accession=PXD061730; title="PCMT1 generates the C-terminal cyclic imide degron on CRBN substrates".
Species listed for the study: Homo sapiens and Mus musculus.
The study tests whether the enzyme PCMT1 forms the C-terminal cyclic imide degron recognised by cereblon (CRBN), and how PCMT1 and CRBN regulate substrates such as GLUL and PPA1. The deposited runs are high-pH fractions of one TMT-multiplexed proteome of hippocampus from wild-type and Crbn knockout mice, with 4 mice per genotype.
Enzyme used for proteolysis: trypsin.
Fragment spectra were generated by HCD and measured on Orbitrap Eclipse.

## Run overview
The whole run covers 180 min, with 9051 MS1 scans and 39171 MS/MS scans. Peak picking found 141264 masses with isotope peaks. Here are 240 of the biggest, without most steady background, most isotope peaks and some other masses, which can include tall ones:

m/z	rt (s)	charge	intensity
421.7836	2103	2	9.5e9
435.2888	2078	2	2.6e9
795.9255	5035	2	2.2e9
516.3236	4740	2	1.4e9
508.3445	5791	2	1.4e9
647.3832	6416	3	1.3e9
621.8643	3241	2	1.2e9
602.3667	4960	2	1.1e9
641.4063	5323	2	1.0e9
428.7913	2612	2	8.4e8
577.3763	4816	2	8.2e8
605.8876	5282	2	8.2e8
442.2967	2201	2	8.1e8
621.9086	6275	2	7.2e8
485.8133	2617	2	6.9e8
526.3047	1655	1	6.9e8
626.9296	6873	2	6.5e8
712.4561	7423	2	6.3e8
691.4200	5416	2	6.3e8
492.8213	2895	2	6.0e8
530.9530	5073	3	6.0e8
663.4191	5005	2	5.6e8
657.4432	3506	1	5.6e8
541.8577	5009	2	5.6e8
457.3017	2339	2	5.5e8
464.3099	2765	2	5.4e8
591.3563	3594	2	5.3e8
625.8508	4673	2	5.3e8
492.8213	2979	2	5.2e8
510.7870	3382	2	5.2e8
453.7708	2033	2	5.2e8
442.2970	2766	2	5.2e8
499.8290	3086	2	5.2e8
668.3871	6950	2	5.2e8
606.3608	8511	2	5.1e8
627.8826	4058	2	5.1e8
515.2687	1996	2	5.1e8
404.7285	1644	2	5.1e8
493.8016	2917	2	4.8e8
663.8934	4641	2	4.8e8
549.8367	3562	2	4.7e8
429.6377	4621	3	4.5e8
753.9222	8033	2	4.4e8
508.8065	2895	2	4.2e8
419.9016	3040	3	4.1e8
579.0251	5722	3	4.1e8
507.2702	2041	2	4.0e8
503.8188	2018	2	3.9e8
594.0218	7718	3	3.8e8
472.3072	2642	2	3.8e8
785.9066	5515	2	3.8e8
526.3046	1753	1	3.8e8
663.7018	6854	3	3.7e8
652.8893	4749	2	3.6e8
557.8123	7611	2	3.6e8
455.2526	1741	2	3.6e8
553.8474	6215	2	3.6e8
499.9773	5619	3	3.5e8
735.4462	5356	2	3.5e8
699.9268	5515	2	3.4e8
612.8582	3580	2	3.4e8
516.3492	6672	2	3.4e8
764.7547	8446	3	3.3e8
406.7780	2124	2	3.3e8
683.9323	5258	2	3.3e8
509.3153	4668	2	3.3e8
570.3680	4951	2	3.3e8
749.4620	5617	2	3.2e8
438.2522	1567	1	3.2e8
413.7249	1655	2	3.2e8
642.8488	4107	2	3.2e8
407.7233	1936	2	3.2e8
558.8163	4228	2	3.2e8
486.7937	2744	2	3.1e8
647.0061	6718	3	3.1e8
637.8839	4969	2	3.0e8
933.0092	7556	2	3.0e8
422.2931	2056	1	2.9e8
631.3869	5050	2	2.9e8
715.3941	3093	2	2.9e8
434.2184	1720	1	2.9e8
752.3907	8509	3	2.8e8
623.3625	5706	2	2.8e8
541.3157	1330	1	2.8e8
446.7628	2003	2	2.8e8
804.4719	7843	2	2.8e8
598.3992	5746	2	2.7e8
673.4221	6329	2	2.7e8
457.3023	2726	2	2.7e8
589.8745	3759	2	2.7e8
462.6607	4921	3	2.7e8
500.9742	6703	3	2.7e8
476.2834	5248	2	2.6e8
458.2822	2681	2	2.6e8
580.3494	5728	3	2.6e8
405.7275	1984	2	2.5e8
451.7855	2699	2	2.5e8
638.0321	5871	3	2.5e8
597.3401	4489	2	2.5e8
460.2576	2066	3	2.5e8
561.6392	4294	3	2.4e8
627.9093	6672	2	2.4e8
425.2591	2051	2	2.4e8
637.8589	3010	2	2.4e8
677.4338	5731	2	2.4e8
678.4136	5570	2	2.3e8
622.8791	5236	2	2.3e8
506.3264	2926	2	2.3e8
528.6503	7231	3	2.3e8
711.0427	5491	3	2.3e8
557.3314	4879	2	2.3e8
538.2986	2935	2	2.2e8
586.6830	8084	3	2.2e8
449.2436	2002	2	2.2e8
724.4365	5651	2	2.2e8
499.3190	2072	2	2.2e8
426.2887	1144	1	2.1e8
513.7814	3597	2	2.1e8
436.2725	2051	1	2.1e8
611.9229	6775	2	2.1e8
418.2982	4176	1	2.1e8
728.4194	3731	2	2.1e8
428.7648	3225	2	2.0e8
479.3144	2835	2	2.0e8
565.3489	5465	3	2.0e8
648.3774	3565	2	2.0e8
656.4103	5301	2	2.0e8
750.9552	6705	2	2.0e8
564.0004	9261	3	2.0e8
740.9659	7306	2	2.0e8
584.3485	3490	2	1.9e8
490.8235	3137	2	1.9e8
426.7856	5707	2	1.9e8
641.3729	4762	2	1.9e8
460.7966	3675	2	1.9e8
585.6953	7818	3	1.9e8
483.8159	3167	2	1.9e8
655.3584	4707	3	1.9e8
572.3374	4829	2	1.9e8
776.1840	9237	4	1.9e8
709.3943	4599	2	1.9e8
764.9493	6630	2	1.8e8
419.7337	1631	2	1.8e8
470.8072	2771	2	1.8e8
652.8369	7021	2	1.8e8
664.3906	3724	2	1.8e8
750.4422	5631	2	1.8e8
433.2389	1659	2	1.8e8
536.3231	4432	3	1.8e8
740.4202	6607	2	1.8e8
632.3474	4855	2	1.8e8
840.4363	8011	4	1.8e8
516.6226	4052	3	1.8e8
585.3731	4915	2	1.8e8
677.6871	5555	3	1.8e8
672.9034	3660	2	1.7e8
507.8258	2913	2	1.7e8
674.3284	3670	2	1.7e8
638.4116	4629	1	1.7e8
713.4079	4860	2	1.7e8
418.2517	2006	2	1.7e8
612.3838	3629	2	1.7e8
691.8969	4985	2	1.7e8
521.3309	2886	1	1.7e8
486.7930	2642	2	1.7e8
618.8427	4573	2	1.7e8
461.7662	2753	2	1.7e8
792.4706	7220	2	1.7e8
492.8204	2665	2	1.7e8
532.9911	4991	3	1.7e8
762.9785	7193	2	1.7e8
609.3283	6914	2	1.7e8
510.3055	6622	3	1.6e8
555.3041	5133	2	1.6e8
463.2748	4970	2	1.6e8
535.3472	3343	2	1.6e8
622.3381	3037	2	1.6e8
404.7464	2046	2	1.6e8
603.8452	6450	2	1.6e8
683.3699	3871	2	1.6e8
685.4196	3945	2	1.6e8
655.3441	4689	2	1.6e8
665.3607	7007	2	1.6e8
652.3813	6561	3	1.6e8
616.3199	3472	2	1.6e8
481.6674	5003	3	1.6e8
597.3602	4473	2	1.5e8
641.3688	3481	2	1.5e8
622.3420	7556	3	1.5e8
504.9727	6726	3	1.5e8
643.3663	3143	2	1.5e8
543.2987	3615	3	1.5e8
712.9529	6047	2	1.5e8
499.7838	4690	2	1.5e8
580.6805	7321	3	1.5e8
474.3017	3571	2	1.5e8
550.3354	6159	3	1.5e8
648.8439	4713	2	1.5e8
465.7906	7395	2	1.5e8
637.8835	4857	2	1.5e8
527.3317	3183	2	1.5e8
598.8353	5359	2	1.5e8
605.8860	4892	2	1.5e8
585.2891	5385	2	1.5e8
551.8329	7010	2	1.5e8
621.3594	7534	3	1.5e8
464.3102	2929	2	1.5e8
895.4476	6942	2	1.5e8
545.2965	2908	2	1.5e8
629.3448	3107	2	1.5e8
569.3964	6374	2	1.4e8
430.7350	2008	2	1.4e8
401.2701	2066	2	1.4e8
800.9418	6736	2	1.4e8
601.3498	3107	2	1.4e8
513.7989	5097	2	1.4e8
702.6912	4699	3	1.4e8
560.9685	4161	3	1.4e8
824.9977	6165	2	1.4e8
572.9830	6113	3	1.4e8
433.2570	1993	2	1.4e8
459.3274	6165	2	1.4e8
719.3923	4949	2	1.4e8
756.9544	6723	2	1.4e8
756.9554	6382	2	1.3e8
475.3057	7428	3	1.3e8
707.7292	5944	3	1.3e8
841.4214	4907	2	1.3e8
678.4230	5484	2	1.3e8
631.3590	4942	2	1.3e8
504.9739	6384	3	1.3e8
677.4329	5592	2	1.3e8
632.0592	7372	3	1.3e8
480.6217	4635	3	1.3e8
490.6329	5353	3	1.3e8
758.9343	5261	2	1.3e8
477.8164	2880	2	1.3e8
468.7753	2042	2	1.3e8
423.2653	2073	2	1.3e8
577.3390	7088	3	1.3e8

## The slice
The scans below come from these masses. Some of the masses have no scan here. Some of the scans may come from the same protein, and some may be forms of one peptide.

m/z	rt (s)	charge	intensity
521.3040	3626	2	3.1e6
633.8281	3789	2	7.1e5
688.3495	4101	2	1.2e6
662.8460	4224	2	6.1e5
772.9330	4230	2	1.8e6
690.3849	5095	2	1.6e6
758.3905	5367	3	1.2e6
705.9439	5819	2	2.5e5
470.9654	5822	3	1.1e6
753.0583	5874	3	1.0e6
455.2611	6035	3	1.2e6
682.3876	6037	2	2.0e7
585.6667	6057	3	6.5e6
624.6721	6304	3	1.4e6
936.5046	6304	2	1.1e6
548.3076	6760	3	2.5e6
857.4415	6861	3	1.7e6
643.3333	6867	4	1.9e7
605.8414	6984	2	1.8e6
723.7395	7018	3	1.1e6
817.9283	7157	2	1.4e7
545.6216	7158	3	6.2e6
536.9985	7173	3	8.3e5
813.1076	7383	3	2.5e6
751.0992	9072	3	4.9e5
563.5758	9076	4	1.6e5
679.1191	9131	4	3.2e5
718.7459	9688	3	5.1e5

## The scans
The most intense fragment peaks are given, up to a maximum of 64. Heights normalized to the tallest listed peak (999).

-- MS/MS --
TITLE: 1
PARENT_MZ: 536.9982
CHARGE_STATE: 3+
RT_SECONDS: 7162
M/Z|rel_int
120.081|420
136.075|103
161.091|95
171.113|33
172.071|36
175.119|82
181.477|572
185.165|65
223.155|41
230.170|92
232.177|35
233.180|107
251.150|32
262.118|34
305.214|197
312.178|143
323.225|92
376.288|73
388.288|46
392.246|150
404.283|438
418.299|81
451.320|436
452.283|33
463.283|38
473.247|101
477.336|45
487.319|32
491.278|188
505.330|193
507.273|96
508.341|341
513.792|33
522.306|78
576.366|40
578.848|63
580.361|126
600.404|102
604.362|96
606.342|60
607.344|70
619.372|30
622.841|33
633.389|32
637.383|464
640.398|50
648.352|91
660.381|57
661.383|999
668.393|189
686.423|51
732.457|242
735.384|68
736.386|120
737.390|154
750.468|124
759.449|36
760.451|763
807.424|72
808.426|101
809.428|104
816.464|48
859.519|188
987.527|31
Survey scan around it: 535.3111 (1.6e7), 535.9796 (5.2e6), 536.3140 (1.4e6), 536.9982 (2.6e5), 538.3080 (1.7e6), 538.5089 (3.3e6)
Labelled peaks: 661.383 = b4, 760.451 = b5, 637.383 = y3, 451.320 = y1, 732.457 = y4-H2O, 305.214 = intact tag, 491.278 = b2, 859.519 = b6, 580.361 = y2, 750.468 = y4, 604.362 = b3, 576.366 = a3, 463.283 = a2, 171.113 = internal LG, 633.389 = a4, 619.372 = y3-H2O
Best candidate: [+304.2071]-GELGVVLGEK[+304.2071] [99%]
Protein: A kinase anchor protein 9 (Akap9, E9QQ10)

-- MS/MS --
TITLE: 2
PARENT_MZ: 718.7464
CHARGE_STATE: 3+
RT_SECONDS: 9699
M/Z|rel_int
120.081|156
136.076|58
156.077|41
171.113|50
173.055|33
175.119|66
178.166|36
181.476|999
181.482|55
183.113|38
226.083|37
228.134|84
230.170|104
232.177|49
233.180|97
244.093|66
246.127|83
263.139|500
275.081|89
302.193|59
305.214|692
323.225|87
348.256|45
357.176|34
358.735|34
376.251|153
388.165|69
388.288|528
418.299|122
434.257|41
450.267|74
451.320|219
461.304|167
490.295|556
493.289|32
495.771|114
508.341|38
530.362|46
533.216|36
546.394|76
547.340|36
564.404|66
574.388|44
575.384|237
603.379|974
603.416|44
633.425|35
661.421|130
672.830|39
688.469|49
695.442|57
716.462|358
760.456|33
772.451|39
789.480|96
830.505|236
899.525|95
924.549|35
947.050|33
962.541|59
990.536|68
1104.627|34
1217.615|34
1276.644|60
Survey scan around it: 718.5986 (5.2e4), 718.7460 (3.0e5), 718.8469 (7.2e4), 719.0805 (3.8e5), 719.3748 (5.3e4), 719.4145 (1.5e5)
Labelled peaks: 603.379 = b3, 305.214 = intact tag, 490.295 = b2, 263.139 = y2, 716.462 = b4, 575.384 = a3, 830.505 = b5, 120.081 = immonium F, 376.251 = b1, 661.421 = internal DLK[+304.2071], 789.480 = internal QDLK[+304.2071], 388.165 = internal INC[+57.0215], 990.536 = b6, 962.541 = a6, 695.442 = y3, 688.469 = a4, 348.256 = a1, 357.176 = internal LQD
Best candidate: [+304.2071]-ANIINC[+57.0215]LQDLK[+304.2071]PF [99%]
Protein: Damage-control phosphatase ARMT1 (Armt1, A6H630)

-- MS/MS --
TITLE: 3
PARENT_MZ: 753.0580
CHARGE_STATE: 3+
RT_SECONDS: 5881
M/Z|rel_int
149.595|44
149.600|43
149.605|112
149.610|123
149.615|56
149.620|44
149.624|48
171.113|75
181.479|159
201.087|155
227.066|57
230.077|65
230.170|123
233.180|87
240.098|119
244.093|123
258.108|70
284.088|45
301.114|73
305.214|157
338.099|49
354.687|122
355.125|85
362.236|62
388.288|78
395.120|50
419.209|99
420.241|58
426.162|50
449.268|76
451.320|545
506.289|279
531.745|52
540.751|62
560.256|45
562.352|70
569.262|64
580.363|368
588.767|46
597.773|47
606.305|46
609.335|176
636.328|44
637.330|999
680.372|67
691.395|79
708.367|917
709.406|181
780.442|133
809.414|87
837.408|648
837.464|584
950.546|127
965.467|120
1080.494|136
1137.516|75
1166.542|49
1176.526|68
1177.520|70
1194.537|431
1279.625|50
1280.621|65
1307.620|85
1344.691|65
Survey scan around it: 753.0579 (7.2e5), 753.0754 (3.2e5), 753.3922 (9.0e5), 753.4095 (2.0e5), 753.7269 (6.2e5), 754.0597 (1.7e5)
Labelled peaks: 637.330 = b4, 708.367 = b5, 837.408 = b6, 837.464 = y5, 451.320 = y1, 1194.537 = b10, 580.363 = y2, 506.289 = b3, 709.406 = y3, 609.335 = a4, 305.214 = intact tag, 201.087 = internal AE, 1080.494 = b8, 780.442 = y4, 950.546 = y6, 244.093 = internal QD, 965.467 = b7, 240.098 = internal EQ-H2O, 809.414 = a6, 1307.620 = b11, 691.395 = y3-H2O, 449.268 = b2, 1137.516 = b9, 171.113 = internal GL, 301.114 = internal QDG, 562.352 = y2-H2O, 258.108 = internal EQ, 1177.520 = b10-NH3, 1176.526 = b10-H2O, 680.372 = a5, 230.077 = internal DGG, 1280.621 = a11+i, 362.236 = b1, 1279.625 = a11, 1166.542 = a10
Best candidate: [+304.2071]-GSGMAEQDGGLIGAEEK[+304.2071] [99%]
Protein: Amyloid beta precursor like protein 2 (Cdebp, Q61482)

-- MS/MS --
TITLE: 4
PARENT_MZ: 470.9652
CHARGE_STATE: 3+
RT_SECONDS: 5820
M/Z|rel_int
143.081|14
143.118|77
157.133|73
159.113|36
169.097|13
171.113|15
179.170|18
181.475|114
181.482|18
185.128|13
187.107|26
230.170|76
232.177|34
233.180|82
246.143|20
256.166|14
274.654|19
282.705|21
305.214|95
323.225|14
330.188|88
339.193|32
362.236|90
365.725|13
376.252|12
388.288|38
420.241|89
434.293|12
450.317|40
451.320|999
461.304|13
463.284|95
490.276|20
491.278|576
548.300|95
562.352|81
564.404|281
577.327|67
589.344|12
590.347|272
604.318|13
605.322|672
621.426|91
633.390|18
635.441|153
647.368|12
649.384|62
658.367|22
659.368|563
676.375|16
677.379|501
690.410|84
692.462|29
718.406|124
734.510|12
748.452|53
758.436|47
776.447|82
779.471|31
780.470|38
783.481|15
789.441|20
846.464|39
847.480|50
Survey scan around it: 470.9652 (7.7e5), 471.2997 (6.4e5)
Labelled peaks: 451.320 = y1, 491.278 = b2, 659.368 = b4-H2O, 677.379 = b4, 564.404 = y2, 590.347 = b3, 635.441 = y3, 463.284 = a2, 305.214 = intact tag, 362.236 = b1, 776.447 = b5, 562.352 = a3, 143.118 = internal VA-CO, 157.133 = internal AL-CO, 649.384 = a4, 748.452 = a5, 847.480 = b6, 758.436 = b5-H2O, 159.113 = internal VS-CO, 187.107 = internal VS, 282.705 = y2^2, 171.113 = internal VA, 169.097 = internal VS-H2O, 185.128 = internal AL, 434.293 = y1-NH3, 734.510 = y4
Best candidate: [+304.2071]-GEVSVALK[+304.2071] [99%]
Protein: Enhancer of mRNA-decapping protein 4 (Edc4, Q3UJB9)
Likely interfering peptide: [+304.2071]-DAGGIAGLK[+304.2071] (3+, m/z 470.63): 548.300 = b3, 605.322 = b4, 621.426 = y3, 692.462 = y4, 718.406 = b5, 789.441 = b6, 846.464 = b7

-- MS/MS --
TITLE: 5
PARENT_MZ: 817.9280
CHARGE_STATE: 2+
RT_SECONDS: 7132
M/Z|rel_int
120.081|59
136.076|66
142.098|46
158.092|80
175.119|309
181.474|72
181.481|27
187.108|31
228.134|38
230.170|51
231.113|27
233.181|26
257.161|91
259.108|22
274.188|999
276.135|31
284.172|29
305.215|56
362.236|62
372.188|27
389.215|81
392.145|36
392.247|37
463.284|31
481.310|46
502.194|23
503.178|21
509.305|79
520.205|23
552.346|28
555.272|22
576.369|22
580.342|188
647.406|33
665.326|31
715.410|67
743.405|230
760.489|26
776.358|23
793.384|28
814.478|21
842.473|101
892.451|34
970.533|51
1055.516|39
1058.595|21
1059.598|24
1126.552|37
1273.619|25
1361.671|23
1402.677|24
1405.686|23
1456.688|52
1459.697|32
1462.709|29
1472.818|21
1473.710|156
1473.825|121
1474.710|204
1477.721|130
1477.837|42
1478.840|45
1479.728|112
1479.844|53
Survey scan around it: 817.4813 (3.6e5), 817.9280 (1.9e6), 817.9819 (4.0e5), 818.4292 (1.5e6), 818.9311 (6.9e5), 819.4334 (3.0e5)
Labelled peaks: 274.188 = y2, 175.119 = y1, 743.405 = b4, 580.342 = b3, 842.473 = b5, 257.161 = y2-NH3, 389.215 = y3, 158.092 = y1-NH3, 509.305 = b2, 715.410 = a4, 136.076 = immonium Y, 362.236 = b1, 120.081 = immonium F, 305.215 = intact tag, 970.533 = b6, 481.310 = a2, 1055.516 = y8, 228.134 = internal VQ, 1126.552 = y9, 392.145 = internal FED, 892.451 = y7, 665.326 = y5, 276.135 = internal QF, 552.346 = a3, 793.384 = y6, 372.188 = y3-NH3, 1273.619 = y10, 1361.671 = b9, 776.358 = y6-NH3, 520.205 = internal QFED, 555.272 = y9-NH3^2, 814.478 = a5
Best candidate: [+304.2071]-GFAYVQFEDVR [99%]
Protein: Serine and arginine-rich splicing factor 12 (Srsf12, A3KG57) (or a close relative)
Likely interfering peptide: [+304.2071]-SALALVTGAGSGIGR (2+, m/z 817.48): 463.284 = b2, 576.369 = b3, 647.406 = b4, 760.489 = b5, 1058.595 = y12

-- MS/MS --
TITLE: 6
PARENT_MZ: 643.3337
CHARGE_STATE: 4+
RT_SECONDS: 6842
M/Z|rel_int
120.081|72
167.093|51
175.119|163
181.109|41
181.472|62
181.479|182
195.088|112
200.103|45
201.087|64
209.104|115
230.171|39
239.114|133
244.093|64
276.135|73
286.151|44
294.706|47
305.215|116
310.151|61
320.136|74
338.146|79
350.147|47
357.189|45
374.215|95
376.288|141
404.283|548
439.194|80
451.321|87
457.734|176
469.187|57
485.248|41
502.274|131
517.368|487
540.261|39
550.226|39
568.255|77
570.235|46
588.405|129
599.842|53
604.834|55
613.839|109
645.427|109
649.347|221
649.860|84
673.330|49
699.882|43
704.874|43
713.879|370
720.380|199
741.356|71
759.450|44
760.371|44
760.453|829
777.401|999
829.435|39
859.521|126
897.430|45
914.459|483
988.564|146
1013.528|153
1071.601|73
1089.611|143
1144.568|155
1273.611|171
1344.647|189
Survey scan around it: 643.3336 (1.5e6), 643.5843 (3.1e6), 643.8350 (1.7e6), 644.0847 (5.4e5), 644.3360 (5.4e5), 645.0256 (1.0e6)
Labelled peaks: 777.401 = y7, 760.453 = b5, 404.283 = b1, 517.368 = b2, 914.459 = y8, 713.879 = b11^2, 649.347 = y5, 720.380 = y6, 1344.647 = y12, 457.734 = y8^2, 1273.611 = y11, 175.119 = y1, 1144.568 = y10, 1013.528 = y9, 988.564 = b7, 1089.611 = b8, 376.288 = a1, 239.114 = internal TH, 502.274 = y4, 588.405 = b3, 859.521 = b6, 305.215 = intact tag, 209.104 = internal HA, 195.088 = internal HG, 613.839 = b9^2, 645.427 = b4, 374.215 = y3, 439.194 = internal ETHA, 338.146 = internal HAE, 320.136 = internal HAE-H2O, 276.135 = internal FQ, 1071.601 = b8-H2O, 120.081 = immonium F, 741.356 = y13^2, 244.093 = internal AGD, 201.087 = internal AE, 310.151 = internal THA, 469.187 = internal HAEM, 604.834 = b9-H2O^2, 167.093 = internal HG-CO, 357.189 = y3-NH3, 897.430 = y8-NH3, 200.103 = internal QA, 760.371 = y7-NH3, 286.151 = y2-NH3, 704.874 = b11-H2O^2, 181.109 = internal HA-CO, 485.248 = y4-NH3
Best candidate: [+304.2071]-VLAGDVETHAEMVHGAFQAQR [99%]
Protein: Adenylyl cyclase-associated protein 2 (Cap2, Q9CYT6)

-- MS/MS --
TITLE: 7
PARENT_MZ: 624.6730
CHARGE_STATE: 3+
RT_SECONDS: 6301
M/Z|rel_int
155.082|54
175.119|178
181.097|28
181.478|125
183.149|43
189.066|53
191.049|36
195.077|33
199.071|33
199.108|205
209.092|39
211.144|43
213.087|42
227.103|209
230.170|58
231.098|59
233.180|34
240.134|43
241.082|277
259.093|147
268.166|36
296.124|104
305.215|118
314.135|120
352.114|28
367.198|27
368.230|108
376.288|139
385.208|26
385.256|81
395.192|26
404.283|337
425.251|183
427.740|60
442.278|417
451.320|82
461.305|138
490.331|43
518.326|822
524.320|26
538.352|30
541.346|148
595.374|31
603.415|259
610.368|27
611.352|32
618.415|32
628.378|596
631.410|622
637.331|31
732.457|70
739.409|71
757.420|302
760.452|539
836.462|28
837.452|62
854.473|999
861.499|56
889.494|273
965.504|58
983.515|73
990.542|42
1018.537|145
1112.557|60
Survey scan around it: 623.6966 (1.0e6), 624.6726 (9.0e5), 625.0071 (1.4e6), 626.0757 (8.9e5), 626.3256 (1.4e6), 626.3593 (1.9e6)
Labelled peaks: 854.473 = y8, 518.326 = b3, 631.410 = b4, 628.378 = y6, 760.452 = b5, 442.278 = y4, 404.283 = b1, 757.420 = y7, 241.082 = internal EE-H2O, 889.494 = b6, 603.415 = a4, 227.103 = internal EP, 199.108 = internal EP-CO, 425.251 = y4-NH3, 175.119 = y1, 541.346 = y5, 259.093 = internal EE, 1018.537 = b7, 376.288 = a1, 461.305 = b2, 314.135 = internal PES, 305.215 = intact tag, 368.230 = y3-NH3, 296.124 = internal PES-H2O, 385.256 = y3, 983.515 = y9, 739.409 = y7-H2O, 732.457 = a5, 837.452 = y8-NH3, 427.740 = y8^2, 1112.557 = y10, 231.098 = internal EE-CO, 965.504 = y9-H2O, 861.499 = a6, 155.082 = internal GP, 183.149 = internal PL-CO, 490.331 = a3, 211.144 = internal PL, 990.542 = a7, 209.092 = internal EP-H2O, 268.166 = internal GPL, 611.352 = y6-NH3, 836.462 = y8-H2O, 610.368 = y6-H2O, 524.320 = y5-NH3
Best candidate: [+304.2071]-VGGLEEEPESVGPLR [99%]
Protein: Amyloid beta precursor like protein 2 (Cdebp, Q61482)

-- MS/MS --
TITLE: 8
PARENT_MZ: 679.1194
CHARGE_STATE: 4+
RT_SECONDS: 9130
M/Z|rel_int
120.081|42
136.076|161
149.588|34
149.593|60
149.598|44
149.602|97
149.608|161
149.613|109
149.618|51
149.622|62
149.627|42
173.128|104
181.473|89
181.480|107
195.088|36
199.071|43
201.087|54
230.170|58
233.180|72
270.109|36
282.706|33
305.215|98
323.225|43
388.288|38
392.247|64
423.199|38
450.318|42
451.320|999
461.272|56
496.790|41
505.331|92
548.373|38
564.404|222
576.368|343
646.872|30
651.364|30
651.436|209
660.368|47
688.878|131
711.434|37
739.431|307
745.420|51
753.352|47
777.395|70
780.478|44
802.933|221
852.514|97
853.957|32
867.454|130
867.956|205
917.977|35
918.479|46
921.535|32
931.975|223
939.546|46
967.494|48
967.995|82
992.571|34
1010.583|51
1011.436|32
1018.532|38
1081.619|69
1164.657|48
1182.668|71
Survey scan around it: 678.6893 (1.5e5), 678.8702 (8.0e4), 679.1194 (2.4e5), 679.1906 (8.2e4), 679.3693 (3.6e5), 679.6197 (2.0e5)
Labelled peaks: 451.320 = y1, 576.368 = b3, 739.431 = b4, 931.975 = b15^2, 564.404 = y2, 802.933 = b13^2, 651.436 = y3, 867.956 = b14^2+i, 136.076 = immonium Y, 688.878 = b11^2, 867.454 = b14^2, 305.215 = intact tag, 852.514 = b5, 505.331 = b2, 967.995 = b16^2+i, 1182.668 = b9, 1081.619 = b8, 392.247 = b1, 461.272 = internal LAYL, 201.087 = internal EA, 1010.583 = b7, 745.420 = b12^2, 967.494 = b16^2, 1164.657 = b9-H2O, 660.368 = b10^2, 939.546 = b6, 780.478 = y4, 423.199 = internal HGLD, 548.373 = a3, 711.434 = a4, 195.088 = internal HG, 992.571 = b7-H2O, 282.706 = y2^2, 921.535 = b6-H2O, 651.364 = b10-H2O^2
Best candidate: [+304.2071]-SLAYLSAATHGLDEEAESLK[+304.2071] [99%]
Protein: Coatomer subunit alpha (Copa, Q8CIE6)

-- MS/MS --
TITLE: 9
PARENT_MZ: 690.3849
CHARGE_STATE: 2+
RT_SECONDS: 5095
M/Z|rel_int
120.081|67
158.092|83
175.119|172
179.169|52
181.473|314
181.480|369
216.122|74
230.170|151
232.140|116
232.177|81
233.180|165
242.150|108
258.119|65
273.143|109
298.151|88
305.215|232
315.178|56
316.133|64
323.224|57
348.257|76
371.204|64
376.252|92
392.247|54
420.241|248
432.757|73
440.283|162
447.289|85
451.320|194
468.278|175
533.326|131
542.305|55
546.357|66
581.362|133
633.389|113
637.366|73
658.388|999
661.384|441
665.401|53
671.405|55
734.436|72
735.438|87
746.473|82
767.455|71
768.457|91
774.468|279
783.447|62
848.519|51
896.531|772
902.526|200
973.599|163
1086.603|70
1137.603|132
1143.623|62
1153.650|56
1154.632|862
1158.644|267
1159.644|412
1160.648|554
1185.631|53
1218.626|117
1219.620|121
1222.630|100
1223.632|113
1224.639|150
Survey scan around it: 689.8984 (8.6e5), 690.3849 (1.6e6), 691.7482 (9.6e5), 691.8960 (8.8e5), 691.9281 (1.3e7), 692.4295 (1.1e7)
Labelled peaks: 658.388 = prec-CH4SO^2, 896.531 = y8-CH4SO, 661.384 = b3, 774.468 = b4, 420.241 = b1, 305.215 = intact tag, 902.526 = b5, 175.119 = y1, 533.326 = b2, 232.140 = y2, 633.389 = a3, 158.092 = y1-NH3, 746.473 = a4, 783.447 = y7-CH4SO, 315.178 = y3-CH4SO, 542.305 = y5-CH4SO, 392.247 = a1
Best candidate: [+304.2071]-DIQIQVM[+15.9949]GR [99%]
Protein: Adenylyl cyclase-associated protein 2 (Cap2, Q9CYT6)

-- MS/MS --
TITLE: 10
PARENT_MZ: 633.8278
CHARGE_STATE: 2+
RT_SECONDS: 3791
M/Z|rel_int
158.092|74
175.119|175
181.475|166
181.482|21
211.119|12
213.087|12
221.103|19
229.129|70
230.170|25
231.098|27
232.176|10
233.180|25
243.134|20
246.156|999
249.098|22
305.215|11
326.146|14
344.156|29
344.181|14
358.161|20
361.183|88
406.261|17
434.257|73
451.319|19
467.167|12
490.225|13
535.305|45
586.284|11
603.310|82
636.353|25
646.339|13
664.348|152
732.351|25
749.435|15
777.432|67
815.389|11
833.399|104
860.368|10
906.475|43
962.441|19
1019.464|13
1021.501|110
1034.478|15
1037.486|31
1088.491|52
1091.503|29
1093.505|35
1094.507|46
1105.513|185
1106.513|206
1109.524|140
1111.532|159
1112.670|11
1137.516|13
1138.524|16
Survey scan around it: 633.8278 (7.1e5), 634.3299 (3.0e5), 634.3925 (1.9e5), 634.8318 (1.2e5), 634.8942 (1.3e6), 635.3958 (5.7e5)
Labelled peaks: 246.156 = y2, 175.119 = y1, 664.348 = b3, 1021.501 = b6, 833.399 = y7, 361.183 = y3, 603.310 = y5, 158.092 = y1-NH3, 434.257 = b1, 229.129 = y2-NH3, 777.432 = b4, 535.305 = b2, 906.475 = b5, 344.156 = y3-NH3, 231.098 = internal TE, 732.351 = y6, 636.353 = a3, 358.161 = internal LED, 243.134 = internal EL, 406.261 = a1, 749.435 = a4, 344.181 = internal TEL, 646.339 = b3-H2O, 490.225 = y4, 213.087 = internal TE-H2O, 305.215 = intact tag, 586.284 = y5-NH3, 815.389 = y7-H2O
Best candidate: [+304.2071]-ETELEDAR [99%]
Protein: SH3 domain-binding protein 5 (Sh3bp5, Q9Z131)

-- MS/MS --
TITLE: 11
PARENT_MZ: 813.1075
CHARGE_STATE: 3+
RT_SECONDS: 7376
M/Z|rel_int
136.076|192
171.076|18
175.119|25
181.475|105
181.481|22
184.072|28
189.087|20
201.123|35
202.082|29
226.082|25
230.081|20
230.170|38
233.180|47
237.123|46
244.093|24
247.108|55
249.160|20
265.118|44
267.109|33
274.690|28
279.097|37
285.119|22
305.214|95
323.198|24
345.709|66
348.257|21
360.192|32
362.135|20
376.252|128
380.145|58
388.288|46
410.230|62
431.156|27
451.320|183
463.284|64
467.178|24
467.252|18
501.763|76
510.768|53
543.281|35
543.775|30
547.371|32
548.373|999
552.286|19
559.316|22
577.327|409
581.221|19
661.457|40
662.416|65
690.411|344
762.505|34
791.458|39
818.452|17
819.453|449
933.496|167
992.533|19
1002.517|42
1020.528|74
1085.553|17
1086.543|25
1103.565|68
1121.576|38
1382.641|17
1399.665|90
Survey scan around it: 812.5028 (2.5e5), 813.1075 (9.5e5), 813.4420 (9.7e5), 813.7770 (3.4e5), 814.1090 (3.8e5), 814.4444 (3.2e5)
Labelled peaks: 548.373 = y2, 819.453 = b5, 577.327 = b3, 690.411 = b4, 136.076 = immonium Y, 451.320 = y1, 933.496 = b6, 376.252 = b1, 305.214 = intact tag, 1399.665 = b10, 1020.528 = b7, 1103.565 = b8-H2O, 662.416 = a4, 463.284 = b2, 380.145 = internal TYD, 247.108 = internal TY-H2O, 237.123 = internal TY-CO, 265.118 = internal TY, 1002.517 = b7-H2O, 661.457 = y3, 791.458 = a5, 1121.576 = b8, 279.097 = internal YD, 762.505 = y4, 202.082 = internal SN, 184.072 = internal SN-H2O, 274.690 = y2^2, 226.082 = internal EN-H2O, 244.093 = internal EN, 467.178 = internal STYD, 559.316 = b3-H2O, 348.257 = a1, 189.087 = internal ST, 362.135 = internal TYD-H2O, 992.533 = a7, 171.076 = internal ST-H2O, 1382.641 = b10-NH3
Best candidate: [+304.2071]-ASNLENSTYDLYTIPK[+304.2071] [99%]
Protein: Coatomer subunit alpha (Copa, Q8CIE6)

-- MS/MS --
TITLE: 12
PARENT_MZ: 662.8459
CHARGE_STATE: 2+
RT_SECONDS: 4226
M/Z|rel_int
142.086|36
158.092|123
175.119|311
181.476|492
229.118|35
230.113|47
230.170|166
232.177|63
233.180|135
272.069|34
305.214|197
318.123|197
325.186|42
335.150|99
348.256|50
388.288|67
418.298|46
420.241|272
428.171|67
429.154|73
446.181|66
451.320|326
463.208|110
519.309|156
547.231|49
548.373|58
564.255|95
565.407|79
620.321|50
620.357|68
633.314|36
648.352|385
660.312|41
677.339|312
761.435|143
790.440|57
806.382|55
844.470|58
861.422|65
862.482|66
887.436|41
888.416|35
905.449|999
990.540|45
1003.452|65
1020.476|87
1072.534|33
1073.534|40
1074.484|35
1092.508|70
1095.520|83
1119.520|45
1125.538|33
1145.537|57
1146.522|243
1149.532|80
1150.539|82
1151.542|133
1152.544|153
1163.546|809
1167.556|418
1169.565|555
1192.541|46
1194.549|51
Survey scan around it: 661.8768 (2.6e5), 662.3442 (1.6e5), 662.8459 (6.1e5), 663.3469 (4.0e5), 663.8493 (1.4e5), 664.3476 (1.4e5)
Labelled peaks: 905.449 = y7, 648.352 = b3, 677.339 = y5, 175.119 = y1, 420.241 = b1, 318.123 = y2-NH3, 305.214 = intact tag, 519.309 = b2, 761.435 = b4, 158.092 = y1-NH3, 463.208 = y3, 335.150 = y2, 564.255 = y4, 620.357 = a3, 862.482 = b5, 446.181 = y3-NH3, 844.470 = b5-H2O, 806.382 = y6, 547.231 = y4-NH3, 230.113 = internal TQ, 990.540 = b6, 887.436 = y7-H2O, 660.312 = y5-NH3, 888.416 = y7-NH3, 229.118 = internal VE
Best candidate: [+304.2071]-DVELTQC[+57.0215]R [99%]
Protein: A kinase anchor protein 9 (Akap9, E9QQ10)

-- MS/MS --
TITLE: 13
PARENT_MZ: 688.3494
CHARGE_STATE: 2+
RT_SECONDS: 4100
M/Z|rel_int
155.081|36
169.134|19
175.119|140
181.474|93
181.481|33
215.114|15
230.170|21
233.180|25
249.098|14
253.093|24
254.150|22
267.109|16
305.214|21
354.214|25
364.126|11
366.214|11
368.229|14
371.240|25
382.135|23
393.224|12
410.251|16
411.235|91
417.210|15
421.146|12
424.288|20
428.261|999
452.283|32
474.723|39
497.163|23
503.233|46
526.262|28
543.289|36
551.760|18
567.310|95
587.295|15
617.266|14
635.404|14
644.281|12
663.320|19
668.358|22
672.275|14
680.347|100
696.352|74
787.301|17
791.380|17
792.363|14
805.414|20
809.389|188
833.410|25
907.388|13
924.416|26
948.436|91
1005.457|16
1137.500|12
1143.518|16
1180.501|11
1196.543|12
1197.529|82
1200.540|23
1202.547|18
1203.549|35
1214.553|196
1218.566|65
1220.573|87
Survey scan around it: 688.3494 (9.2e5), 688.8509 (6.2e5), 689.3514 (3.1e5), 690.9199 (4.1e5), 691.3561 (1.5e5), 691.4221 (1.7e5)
Labelled peaks: 428.261 = y4, 809.389 = y7, 175.119 = y1, 680.347 = y6, 567.310 = b2, 411.235 = y4-NH3, 948.436 = b5, 696.352 = b3, 503.233 = b6^2, 474.723 = b5^2, 543.289 = y5, 155.081 = internal GP, 452.283 = b1, 526.262 = y5-NH3, 924.416 = y8, 371.240 = y3, 833.410 = b4, 354.214 = y3-NH3, 253.093 = internal HD, 382.135 = internal DEH, 497.163 = internal DEHD, 254.150 = internal GPV, 668.358 = a3, 305.214 = intact tag, 805.414 = a4, 424.288 = a1, 663.320 = y6-NH3, 551.760 = b7^2, 791.380 = y7-H2O, 410.251 = y4-H2O, 267.109 = internal EH, 1005.457 = b6, 417.210 = b4^2, 249.098 = internal EH-H2O, 792.363 = y7-NH3, 907.388 = y8-NH3, 364.126 = internal DEH-H2O
Best candidate: [+304.2071]-FDEHDGPVR [99%]
Protein: Coatomer subunit alpha (Copa, Q8CIE6)

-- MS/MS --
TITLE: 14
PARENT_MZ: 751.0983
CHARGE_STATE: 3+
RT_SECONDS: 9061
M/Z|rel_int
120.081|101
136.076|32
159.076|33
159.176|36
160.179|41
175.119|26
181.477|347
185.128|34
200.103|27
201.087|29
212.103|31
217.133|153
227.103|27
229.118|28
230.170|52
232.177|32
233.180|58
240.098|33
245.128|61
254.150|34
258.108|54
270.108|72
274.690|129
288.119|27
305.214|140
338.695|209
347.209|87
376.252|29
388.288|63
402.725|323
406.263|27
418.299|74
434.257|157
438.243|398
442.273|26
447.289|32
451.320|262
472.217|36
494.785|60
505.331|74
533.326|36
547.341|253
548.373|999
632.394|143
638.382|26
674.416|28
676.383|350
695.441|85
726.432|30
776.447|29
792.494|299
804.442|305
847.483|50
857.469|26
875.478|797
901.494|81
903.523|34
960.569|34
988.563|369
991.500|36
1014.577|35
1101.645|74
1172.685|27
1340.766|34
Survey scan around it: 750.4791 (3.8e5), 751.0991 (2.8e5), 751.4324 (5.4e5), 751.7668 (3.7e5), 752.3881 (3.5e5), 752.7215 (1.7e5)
Labelled peaks: 548.373 = y2, 875.478 = b5, 988.563 = b6, 676.383 = b3, 804.442 = b4, 792.494 = y4, 451.320 = y1, 547.341 = b2, 434.257 = b1, 217.133 = internal PF-CO, 305.214 = intact tag, 274.690 = y2^2, 120.081 = immonium F, 695.441 = y3, 1101.645 = b7, 270.108 = internal SAE-H2O, 245.128 = internal PF, 258.108 = internal EQ, 847.483 = a5, 185.128 = internal AL, 960.569 = a6, 903.523 = y5-H2O, 240.098 = internal EQ-H2O, 159.076 = internal AS, 776.447 = a4, 201.087 = internal AE, 227.103 = internal EP, 200.103 = internal QA, 1172.685 = b8, 406.263 = a1, 288.119 = internal SAE, 857.469 = b5-H2O
Best candidate: [+304.2071]-ELEQALLASAEPFPK[+304.2071] [99%]
Protein: A kinase anchor protein 9 (Akap9, E9QQ10)

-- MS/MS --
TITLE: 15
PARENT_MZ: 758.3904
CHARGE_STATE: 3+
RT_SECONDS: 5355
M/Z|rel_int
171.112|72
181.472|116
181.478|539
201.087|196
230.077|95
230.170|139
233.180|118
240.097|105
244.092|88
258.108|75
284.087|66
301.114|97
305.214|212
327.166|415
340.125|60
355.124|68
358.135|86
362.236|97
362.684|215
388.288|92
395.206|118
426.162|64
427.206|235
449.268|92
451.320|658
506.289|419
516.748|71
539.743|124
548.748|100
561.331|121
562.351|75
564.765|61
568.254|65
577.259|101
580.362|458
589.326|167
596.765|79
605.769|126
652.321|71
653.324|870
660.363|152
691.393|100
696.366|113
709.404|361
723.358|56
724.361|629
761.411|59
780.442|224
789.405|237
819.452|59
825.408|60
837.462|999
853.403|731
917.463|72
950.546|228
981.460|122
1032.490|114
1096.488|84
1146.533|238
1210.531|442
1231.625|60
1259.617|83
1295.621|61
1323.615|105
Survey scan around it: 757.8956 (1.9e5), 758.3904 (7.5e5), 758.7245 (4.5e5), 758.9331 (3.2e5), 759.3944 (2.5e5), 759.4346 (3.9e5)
Against scan 3, this peptide measures about 16.00 Da heavier. Recurring here: that scan's b2, b3, y1, y2, y3, y4, y5 and y6. Moved by the same mass: scan 3's b4 to 653.324, b5 to 724.361, b6 to 853.403, b7 to 981.460, b8 to 1096.488.
Labelled peaks: 837.462 = y5, 653.324 = b4, 853.403 = b6, 451.320 = y1, 724.361 = b5, 580.362 = y2, 1210.531 = b10, 506.289 = b3, 709.404 = y3, 1146.533 = b10-CH4SO, 789.405 = b6-CH4SO, 950.546 = y6, 780.442 = y4, 305.214 = intact tag, 201.087 = internal AE, 589.326 = b4-CH4SO, 660.363 = b5-CH4SO, 981.460 = b7, 1032.490 = b8-CH4SO, 696.366 = a5, 1323.615 = b11, 240.097 = internal EQ-H2O, 691.393 = y3-H2O, 301.114 = internal QDG, 362.236 = b1, 230.077 = internal DGG, 449.268 = b2, 244.092 = internal QD, 358.135 = internal QDGG, 1096.488 = b8, 1259.617 = b11-CH4SO, 258.108 = internal EQ, 562.351 = y2-H2O, 171.112 = internal GL, 917.463 = b7-CH4SO, 1295.621 = a11, 825.408 = a6, 819.452 = y5-H2O
Best candidate: [+304.2071]-GSGM[+15.9949]AEQDGGLIGAEEK[+304.2071] [99%]
Protein: Amyloid beta precursor like protein 2 (Cdebp, Q61482)

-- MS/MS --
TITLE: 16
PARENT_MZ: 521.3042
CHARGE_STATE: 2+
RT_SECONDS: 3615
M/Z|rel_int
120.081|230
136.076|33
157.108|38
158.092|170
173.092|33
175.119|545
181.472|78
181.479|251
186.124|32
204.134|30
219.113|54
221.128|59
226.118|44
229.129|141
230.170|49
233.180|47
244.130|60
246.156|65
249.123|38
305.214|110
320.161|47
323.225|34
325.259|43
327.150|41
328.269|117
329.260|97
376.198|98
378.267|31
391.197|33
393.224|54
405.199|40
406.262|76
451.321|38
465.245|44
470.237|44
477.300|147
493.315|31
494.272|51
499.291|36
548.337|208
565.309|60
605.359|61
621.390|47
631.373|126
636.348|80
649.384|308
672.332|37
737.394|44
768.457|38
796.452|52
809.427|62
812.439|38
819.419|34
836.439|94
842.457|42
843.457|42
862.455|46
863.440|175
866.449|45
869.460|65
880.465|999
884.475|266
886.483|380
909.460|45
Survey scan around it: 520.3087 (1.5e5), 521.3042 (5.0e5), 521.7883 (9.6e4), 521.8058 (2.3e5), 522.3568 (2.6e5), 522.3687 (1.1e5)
Labelled peaks: 175.119 = y1, 649.384 = b4, 120.081 = immonium F, 548.337 = b3, 158.092 = y1-NH3, 477.300 = b2, 229.129 = y2-NH3, 631.373 = b4-H2O, 305.214 = intact tag, 376.198 = y3-NH3, 636.348 = y6, 406.262 = b1, 246.156 = y2, 565.309 = y5, 244.130 = internal AAT, 393.224 = y3, 796.452 = b5, 494.272 = y4, 621.390 = a4, 320.161 = internal ATF, 226.118 = internal AAT-H2O, 768.457 = a5, 157.108 = y1-H2O, 391.197 = internal AATF, 378.267 = a1
Best candidate: [+304.2071]-TAATFAR [99%]
Protein: Coatomer subunit alpha (Copa, Q8CIE6)

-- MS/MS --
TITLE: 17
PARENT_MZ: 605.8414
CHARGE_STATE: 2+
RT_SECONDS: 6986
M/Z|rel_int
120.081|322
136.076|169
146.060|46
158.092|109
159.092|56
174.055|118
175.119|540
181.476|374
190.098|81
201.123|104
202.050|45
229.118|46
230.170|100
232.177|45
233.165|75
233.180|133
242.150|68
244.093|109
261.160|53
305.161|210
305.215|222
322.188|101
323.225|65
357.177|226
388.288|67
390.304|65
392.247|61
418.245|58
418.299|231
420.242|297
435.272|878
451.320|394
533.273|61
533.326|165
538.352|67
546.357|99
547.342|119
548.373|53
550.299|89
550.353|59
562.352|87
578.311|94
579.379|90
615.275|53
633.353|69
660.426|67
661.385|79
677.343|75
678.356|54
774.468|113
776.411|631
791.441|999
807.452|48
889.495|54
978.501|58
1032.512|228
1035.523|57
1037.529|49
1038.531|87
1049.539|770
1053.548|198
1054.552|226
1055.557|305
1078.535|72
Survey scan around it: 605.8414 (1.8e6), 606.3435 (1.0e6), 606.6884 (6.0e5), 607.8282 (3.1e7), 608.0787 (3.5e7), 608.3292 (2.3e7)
Labelled peaks: 791.441 = y6, 435.272 = y3, 776.411 = b4, 175.119 = y1, 120.081 = immonium F, 420.242 = b1, 357.177 = internal LQD, 305.215 = intact tag, 305.161 = y2-NH3, 533.326 = b2, 158.092 = y1-NH3, 244.093 = internal QD, 201.123 = internal DI-CO, 322.188 = y2, 550.299 = y4, 661.385 = b3, 233.165 = internal IF-CO, 242.150 = internal LQ, 392.247 = a1, 533.273 = y4-NH3, 418.245 = y3-NH3, 678.356 = y5, 889.495 = b5, 261.160 = internal IF, 229.118 = internal DI
Best candidate: [+304.2071]-DLQDIFR [50%] / [+304.2071]-DLQDLFR [50%]
These differ only by I and L, which have the same mass.
Protein: Signal peptide peptidase-like 2B (Sppl2b, Q3TD49) (or a close relative)

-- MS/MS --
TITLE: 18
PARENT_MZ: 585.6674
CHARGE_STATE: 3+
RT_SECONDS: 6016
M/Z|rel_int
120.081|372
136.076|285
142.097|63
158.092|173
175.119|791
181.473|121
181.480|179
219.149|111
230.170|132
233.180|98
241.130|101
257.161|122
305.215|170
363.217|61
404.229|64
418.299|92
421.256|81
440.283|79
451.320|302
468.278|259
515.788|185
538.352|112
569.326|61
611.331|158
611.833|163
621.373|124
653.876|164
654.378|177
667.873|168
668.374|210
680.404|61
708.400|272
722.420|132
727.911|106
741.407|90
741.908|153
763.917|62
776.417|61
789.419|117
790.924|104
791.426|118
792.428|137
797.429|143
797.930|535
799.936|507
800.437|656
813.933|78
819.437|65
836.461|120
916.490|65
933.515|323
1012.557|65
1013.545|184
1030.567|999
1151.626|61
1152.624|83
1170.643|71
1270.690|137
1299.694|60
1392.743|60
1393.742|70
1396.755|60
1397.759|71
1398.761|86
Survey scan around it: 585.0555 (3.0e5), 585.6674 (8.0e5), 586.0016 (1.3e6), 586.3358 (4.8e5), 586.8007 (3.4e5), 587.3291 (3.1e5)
Labelled peaks: 1030.567 = y9, 175.119 = y1, 120.081 = immonium F, 933.515 = y8, 136.076 = immonium Y, 708.400 = b3-NH3, 468.278 = b1, 668.374 = b9^2+i, 515.788 = y9^2, 1013.545 = y9-NH3, 158.092 = y1-NH3, 305.215 = intact tag, 667.873 = b9^2, 611.833 = b8^2+i, 611.331 = b8^2, 741.908 = b10^2+i, 1270.690 = y11-NH3, 722.420 = y6, 621.373 = y5, 257.161 = y2-NH3, 836.461 = y7, 741.407 = b10^2, 421.256 = y3, 440.283 = a1, 1012.557 = y9-H2O, 819.437 = y7-NH3, 916.490 = y8-NH3, 404.229 = y3-NH3, 363.217 = b3^2, 569.326 = b2
Best candidate: [+304.2071]-YTRPPNTSLFVR [99%]
Protein: Serine and arginine-rich splicing factor 12 (Srsf12, A3KG57)

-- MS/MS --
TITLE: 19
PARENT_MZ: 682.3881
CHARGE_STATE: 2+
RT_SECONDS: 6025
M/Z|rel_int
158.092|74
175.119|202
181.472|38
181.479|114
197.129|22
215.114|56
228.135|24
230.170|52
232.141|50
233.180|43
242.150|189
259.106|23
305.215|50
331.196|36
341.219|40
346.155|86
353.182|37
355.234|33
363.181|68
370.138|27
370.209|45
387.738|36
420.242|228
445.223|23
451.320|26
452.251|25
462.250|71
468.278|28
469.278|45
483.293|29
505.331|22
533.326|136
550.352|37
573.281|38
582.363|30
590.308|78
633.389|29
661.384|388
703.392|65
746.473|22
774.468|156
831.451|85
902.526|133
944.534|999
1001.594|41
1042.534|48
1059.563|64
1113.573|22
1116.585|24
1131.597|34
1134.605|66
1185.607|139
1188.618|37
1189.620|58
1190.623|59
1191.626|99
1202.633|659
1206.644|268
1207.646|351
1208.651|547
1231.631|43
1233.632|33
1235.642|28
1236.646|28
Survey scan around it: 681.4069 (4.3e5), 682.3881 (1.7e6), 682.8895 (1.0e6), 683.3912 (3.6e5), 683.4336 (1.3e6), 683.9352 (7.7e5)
Relative to scan 9, the neutral mass is about 15.99 Da lighter. Recurring here: scan 9's b1, b2, b3, b4, b5, y1 and y2.
Labelled peaks: 944.534 = y8, 661.384 = b3, 420.242 = b1, 175.119 = y1, 242.150 = internal IQ, 774.468 = b4, 533.326 = b2, 902.526 = b5, 346.155 = y3-NH3, 831.451 = y7, 590.308 = y5, 158.092 = y1-NH3, 462.250 = y4, 363.181 = y3, 703.392 = y6, 215.114 = y2-NH3, 232.141 = y2, 305.215 = intact tag, 469.278 = internal QIQV, 370.209 = internal QIQ, 1001.594 = b6, 341.219 = internal IQV, 573.281 = y5-NH3, 355.234 = internal IQI, 483.293 = internal IQIQ, 633.389 = a3, 228.135 = internal QV, 445.223 = y4-NH3, 505.331 = a2, 746.473 = a4
Best candidate: [+304.2071]-DIQIQVMGR [99%]
Protein: Adenylyl cyclase-associated protein 2 (Cap2, Q9CYT6)

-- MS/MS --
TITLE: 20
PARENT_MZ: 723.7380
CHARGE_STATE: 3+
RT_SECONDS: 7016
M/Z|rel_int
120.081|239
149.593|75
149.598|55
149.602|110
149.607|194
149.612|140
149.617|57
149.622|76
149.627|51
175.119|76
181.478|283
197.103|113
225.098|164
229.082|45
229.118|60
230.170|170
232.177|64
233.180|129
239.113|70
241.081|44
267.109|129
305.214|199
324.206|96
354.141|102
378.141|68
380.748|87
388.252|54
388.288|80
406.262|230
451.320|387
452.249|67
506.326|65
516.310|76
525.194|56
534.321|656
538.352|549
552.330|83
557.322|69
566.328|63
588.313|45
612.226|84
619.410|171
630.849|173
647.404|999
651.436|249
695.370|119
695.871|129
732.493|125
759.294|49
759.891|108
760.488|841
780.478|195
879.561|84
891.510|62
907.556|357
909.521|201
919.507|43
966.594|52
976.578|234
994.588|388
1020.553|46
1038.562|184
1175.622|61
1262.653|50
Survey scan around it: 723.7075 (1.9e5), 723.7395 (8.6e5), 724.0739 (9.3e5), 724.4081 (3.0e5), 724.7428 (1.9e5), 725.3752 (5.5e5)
Labelled peaks: 647.404 = b3, 760.488 = b4, 534.321 = b2, 538.352 = y2, 994.588 = b6, 451.320 = y1, 907.556 = b5, 651.436 = y3, 120.081 = immonium F, 976.578 = b6-H2O, 406.262 = b1, 909.521 = y5, 305.214 = intact tag, 780.478 = y4, 1038.562 = y6, 630.849 = b8^2, 619.410 = a3, 225.098 = internal SH, 267.109 = internal HE, 695.871 = b9^2+i, 732.493 = a4, 695.370 = b9^2, 197.103 = internal SH-CO, 759.891 = b10^2, 354.141 = internal SHE, 879.561 = a5, 516.310 = b2-H2O, 239.113 = internal HE-CO, 557.322 = b7-H2O^2, 506.326 = a2, 566.328 = b7^2, 891.510 = y5-H2O, 1175.622 = y7, 525.194 = internal HEEE, 966.594 = a6, 1262.653 = y8, 1020.553 = y6-H2O, 588.313 = y7^2
Best candidate: [+304.2071]-TQLLFSHEEELSK[+304.2071] [99%]
Protein: A kinase anchor protein 9 (Akap9, E9QQ10)

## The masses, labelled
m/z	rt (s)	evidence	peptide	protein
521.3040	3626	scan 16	[+304.2071]-TAATFAR	Copa
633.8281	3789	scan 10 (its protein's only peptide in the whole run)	[+304.2071]-ETELEDAR	Sh3bp5 (rests on one peptide)
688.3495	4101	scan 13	[+304.2071]-FDEHDGPVR	Copa
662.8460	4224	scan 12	[+304.2071]-DVELTQC[+57.0215]R	Akap9
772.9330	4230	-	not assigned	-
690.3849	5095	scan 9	[+304.2071]-DIQIQVM[+15.9949]GR	Cap2
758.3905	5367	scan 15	[+304.2071]-GSGM[+15.9949]AEQDGGLIGAEEK[+304.2071]	Cdebp
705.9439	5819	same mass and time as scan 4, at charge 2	[+304.2071]-GEVSVALK[+304.2071]	Edc4
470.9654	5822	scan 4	[+304.2071]-GEVSVALK[+304.2071]	Edc4
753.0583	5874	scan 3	[+304.2071]-GSGMAEQDGGLIGAEEK[+304.2071]	Cdebp
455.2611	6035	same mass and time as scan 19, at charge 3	[+304.2071]-DIQIQVMGR	Cap2
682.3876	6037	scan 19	[+304.2071]-DIQIQVMGR	Cap2
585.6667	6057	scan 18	[+304.2071]-YTRPPNTSLFVR	Srsf12
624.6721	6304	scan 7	[+304.2071]-VGGLEEEPESVGPLR	Cdebp
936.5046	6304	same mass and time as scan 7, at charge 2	[+304.2071]-VGGLEEEPESVGPLR	Cdebp
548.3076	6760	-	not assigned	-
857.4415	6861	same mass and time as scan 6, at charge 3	[+304.2071]-VLAGDVETHAEMVHGAFQAQR	Cap2
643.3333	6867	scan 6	[+304.2071]-VLAGDVETHAEMVHGAFQAQR	Cap2
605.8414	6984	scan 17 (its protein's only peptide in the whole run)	[+304.2071]-DLQDIFR (I or L uncertain)	Sppl2b (or a close relative) (rests on one peptide)
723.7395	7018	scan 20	[+304.2071]-TQLLFSHEEELSK[+304.2071]	Akap9
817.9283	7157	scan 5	[+304.2071]-GFAYVQFEDVR	Srsf12 (or a close relative)
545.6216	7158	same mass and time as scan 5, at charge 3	[+304.2071]-GFAYVQFEDVR	Srsf12 (or a close relative)
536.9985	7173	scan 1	[+304.2071]-GELGVVLGEK[+304.2071]	Akap9
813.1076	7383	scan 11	[+304.2071]-ASNLENSTYDLYTIPK[+304.2071]	Copa
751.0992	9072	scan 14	[+304.2071]-ELEQALLASAEPFPK[+304.2071]	Akap9
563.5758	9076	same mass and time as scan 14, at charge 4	[+304.2071]-ELEQALLASAEPFPK[+304.2071]	Akap9
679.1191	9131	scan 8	[+304.2071]-SLAYLSAATHGLDEEAESLK[+304.2071]	Copa
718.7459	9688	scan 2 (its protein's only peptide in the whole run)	[+304.2071]-ANIINC[+57.0215]LQDLK[+304.2071]PF	Armt1 (rests on one peptide)

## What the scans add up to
- Scans 1, 12, 14 and 20: 4 peptides of A kinase anchor protein 9 (Akap9, E9QQ10). These scans cover residues 475-484, 588-600, 2097-2111 and 2450-2457 of its 3779 residues.
- Scans 3, 7 and 15: 2 peptides of Amyloid beta precursor like protein 2 (Cdebp, Q61482). These scans cover residues 625-641 and 671-685 of its 763 residues.
- Scans 5 and 18: 2 peptides of Serine and arginine-rich splicing factor 12 (Srsf12, A3KG57). These scans cover residues 4-15 and 52-62 of its 261 residues. 1 of the peptides could also come from a close relative.
- Scans 6, 9 and 19: 2 peptides of Adenylyl cyclase-associated protein 2 (Cap2, Q9CYT6). These scans cover residues 66-86 and 398-406 of its 476 residues.
- Scans 8, 11, 13 and 16: 4 peptides of Coatomer subunit alpha (Copa, Q8CIE6). These scans cover residues 47-55, 383-398, 756-775 and 1120-1126 of its 1224 residues.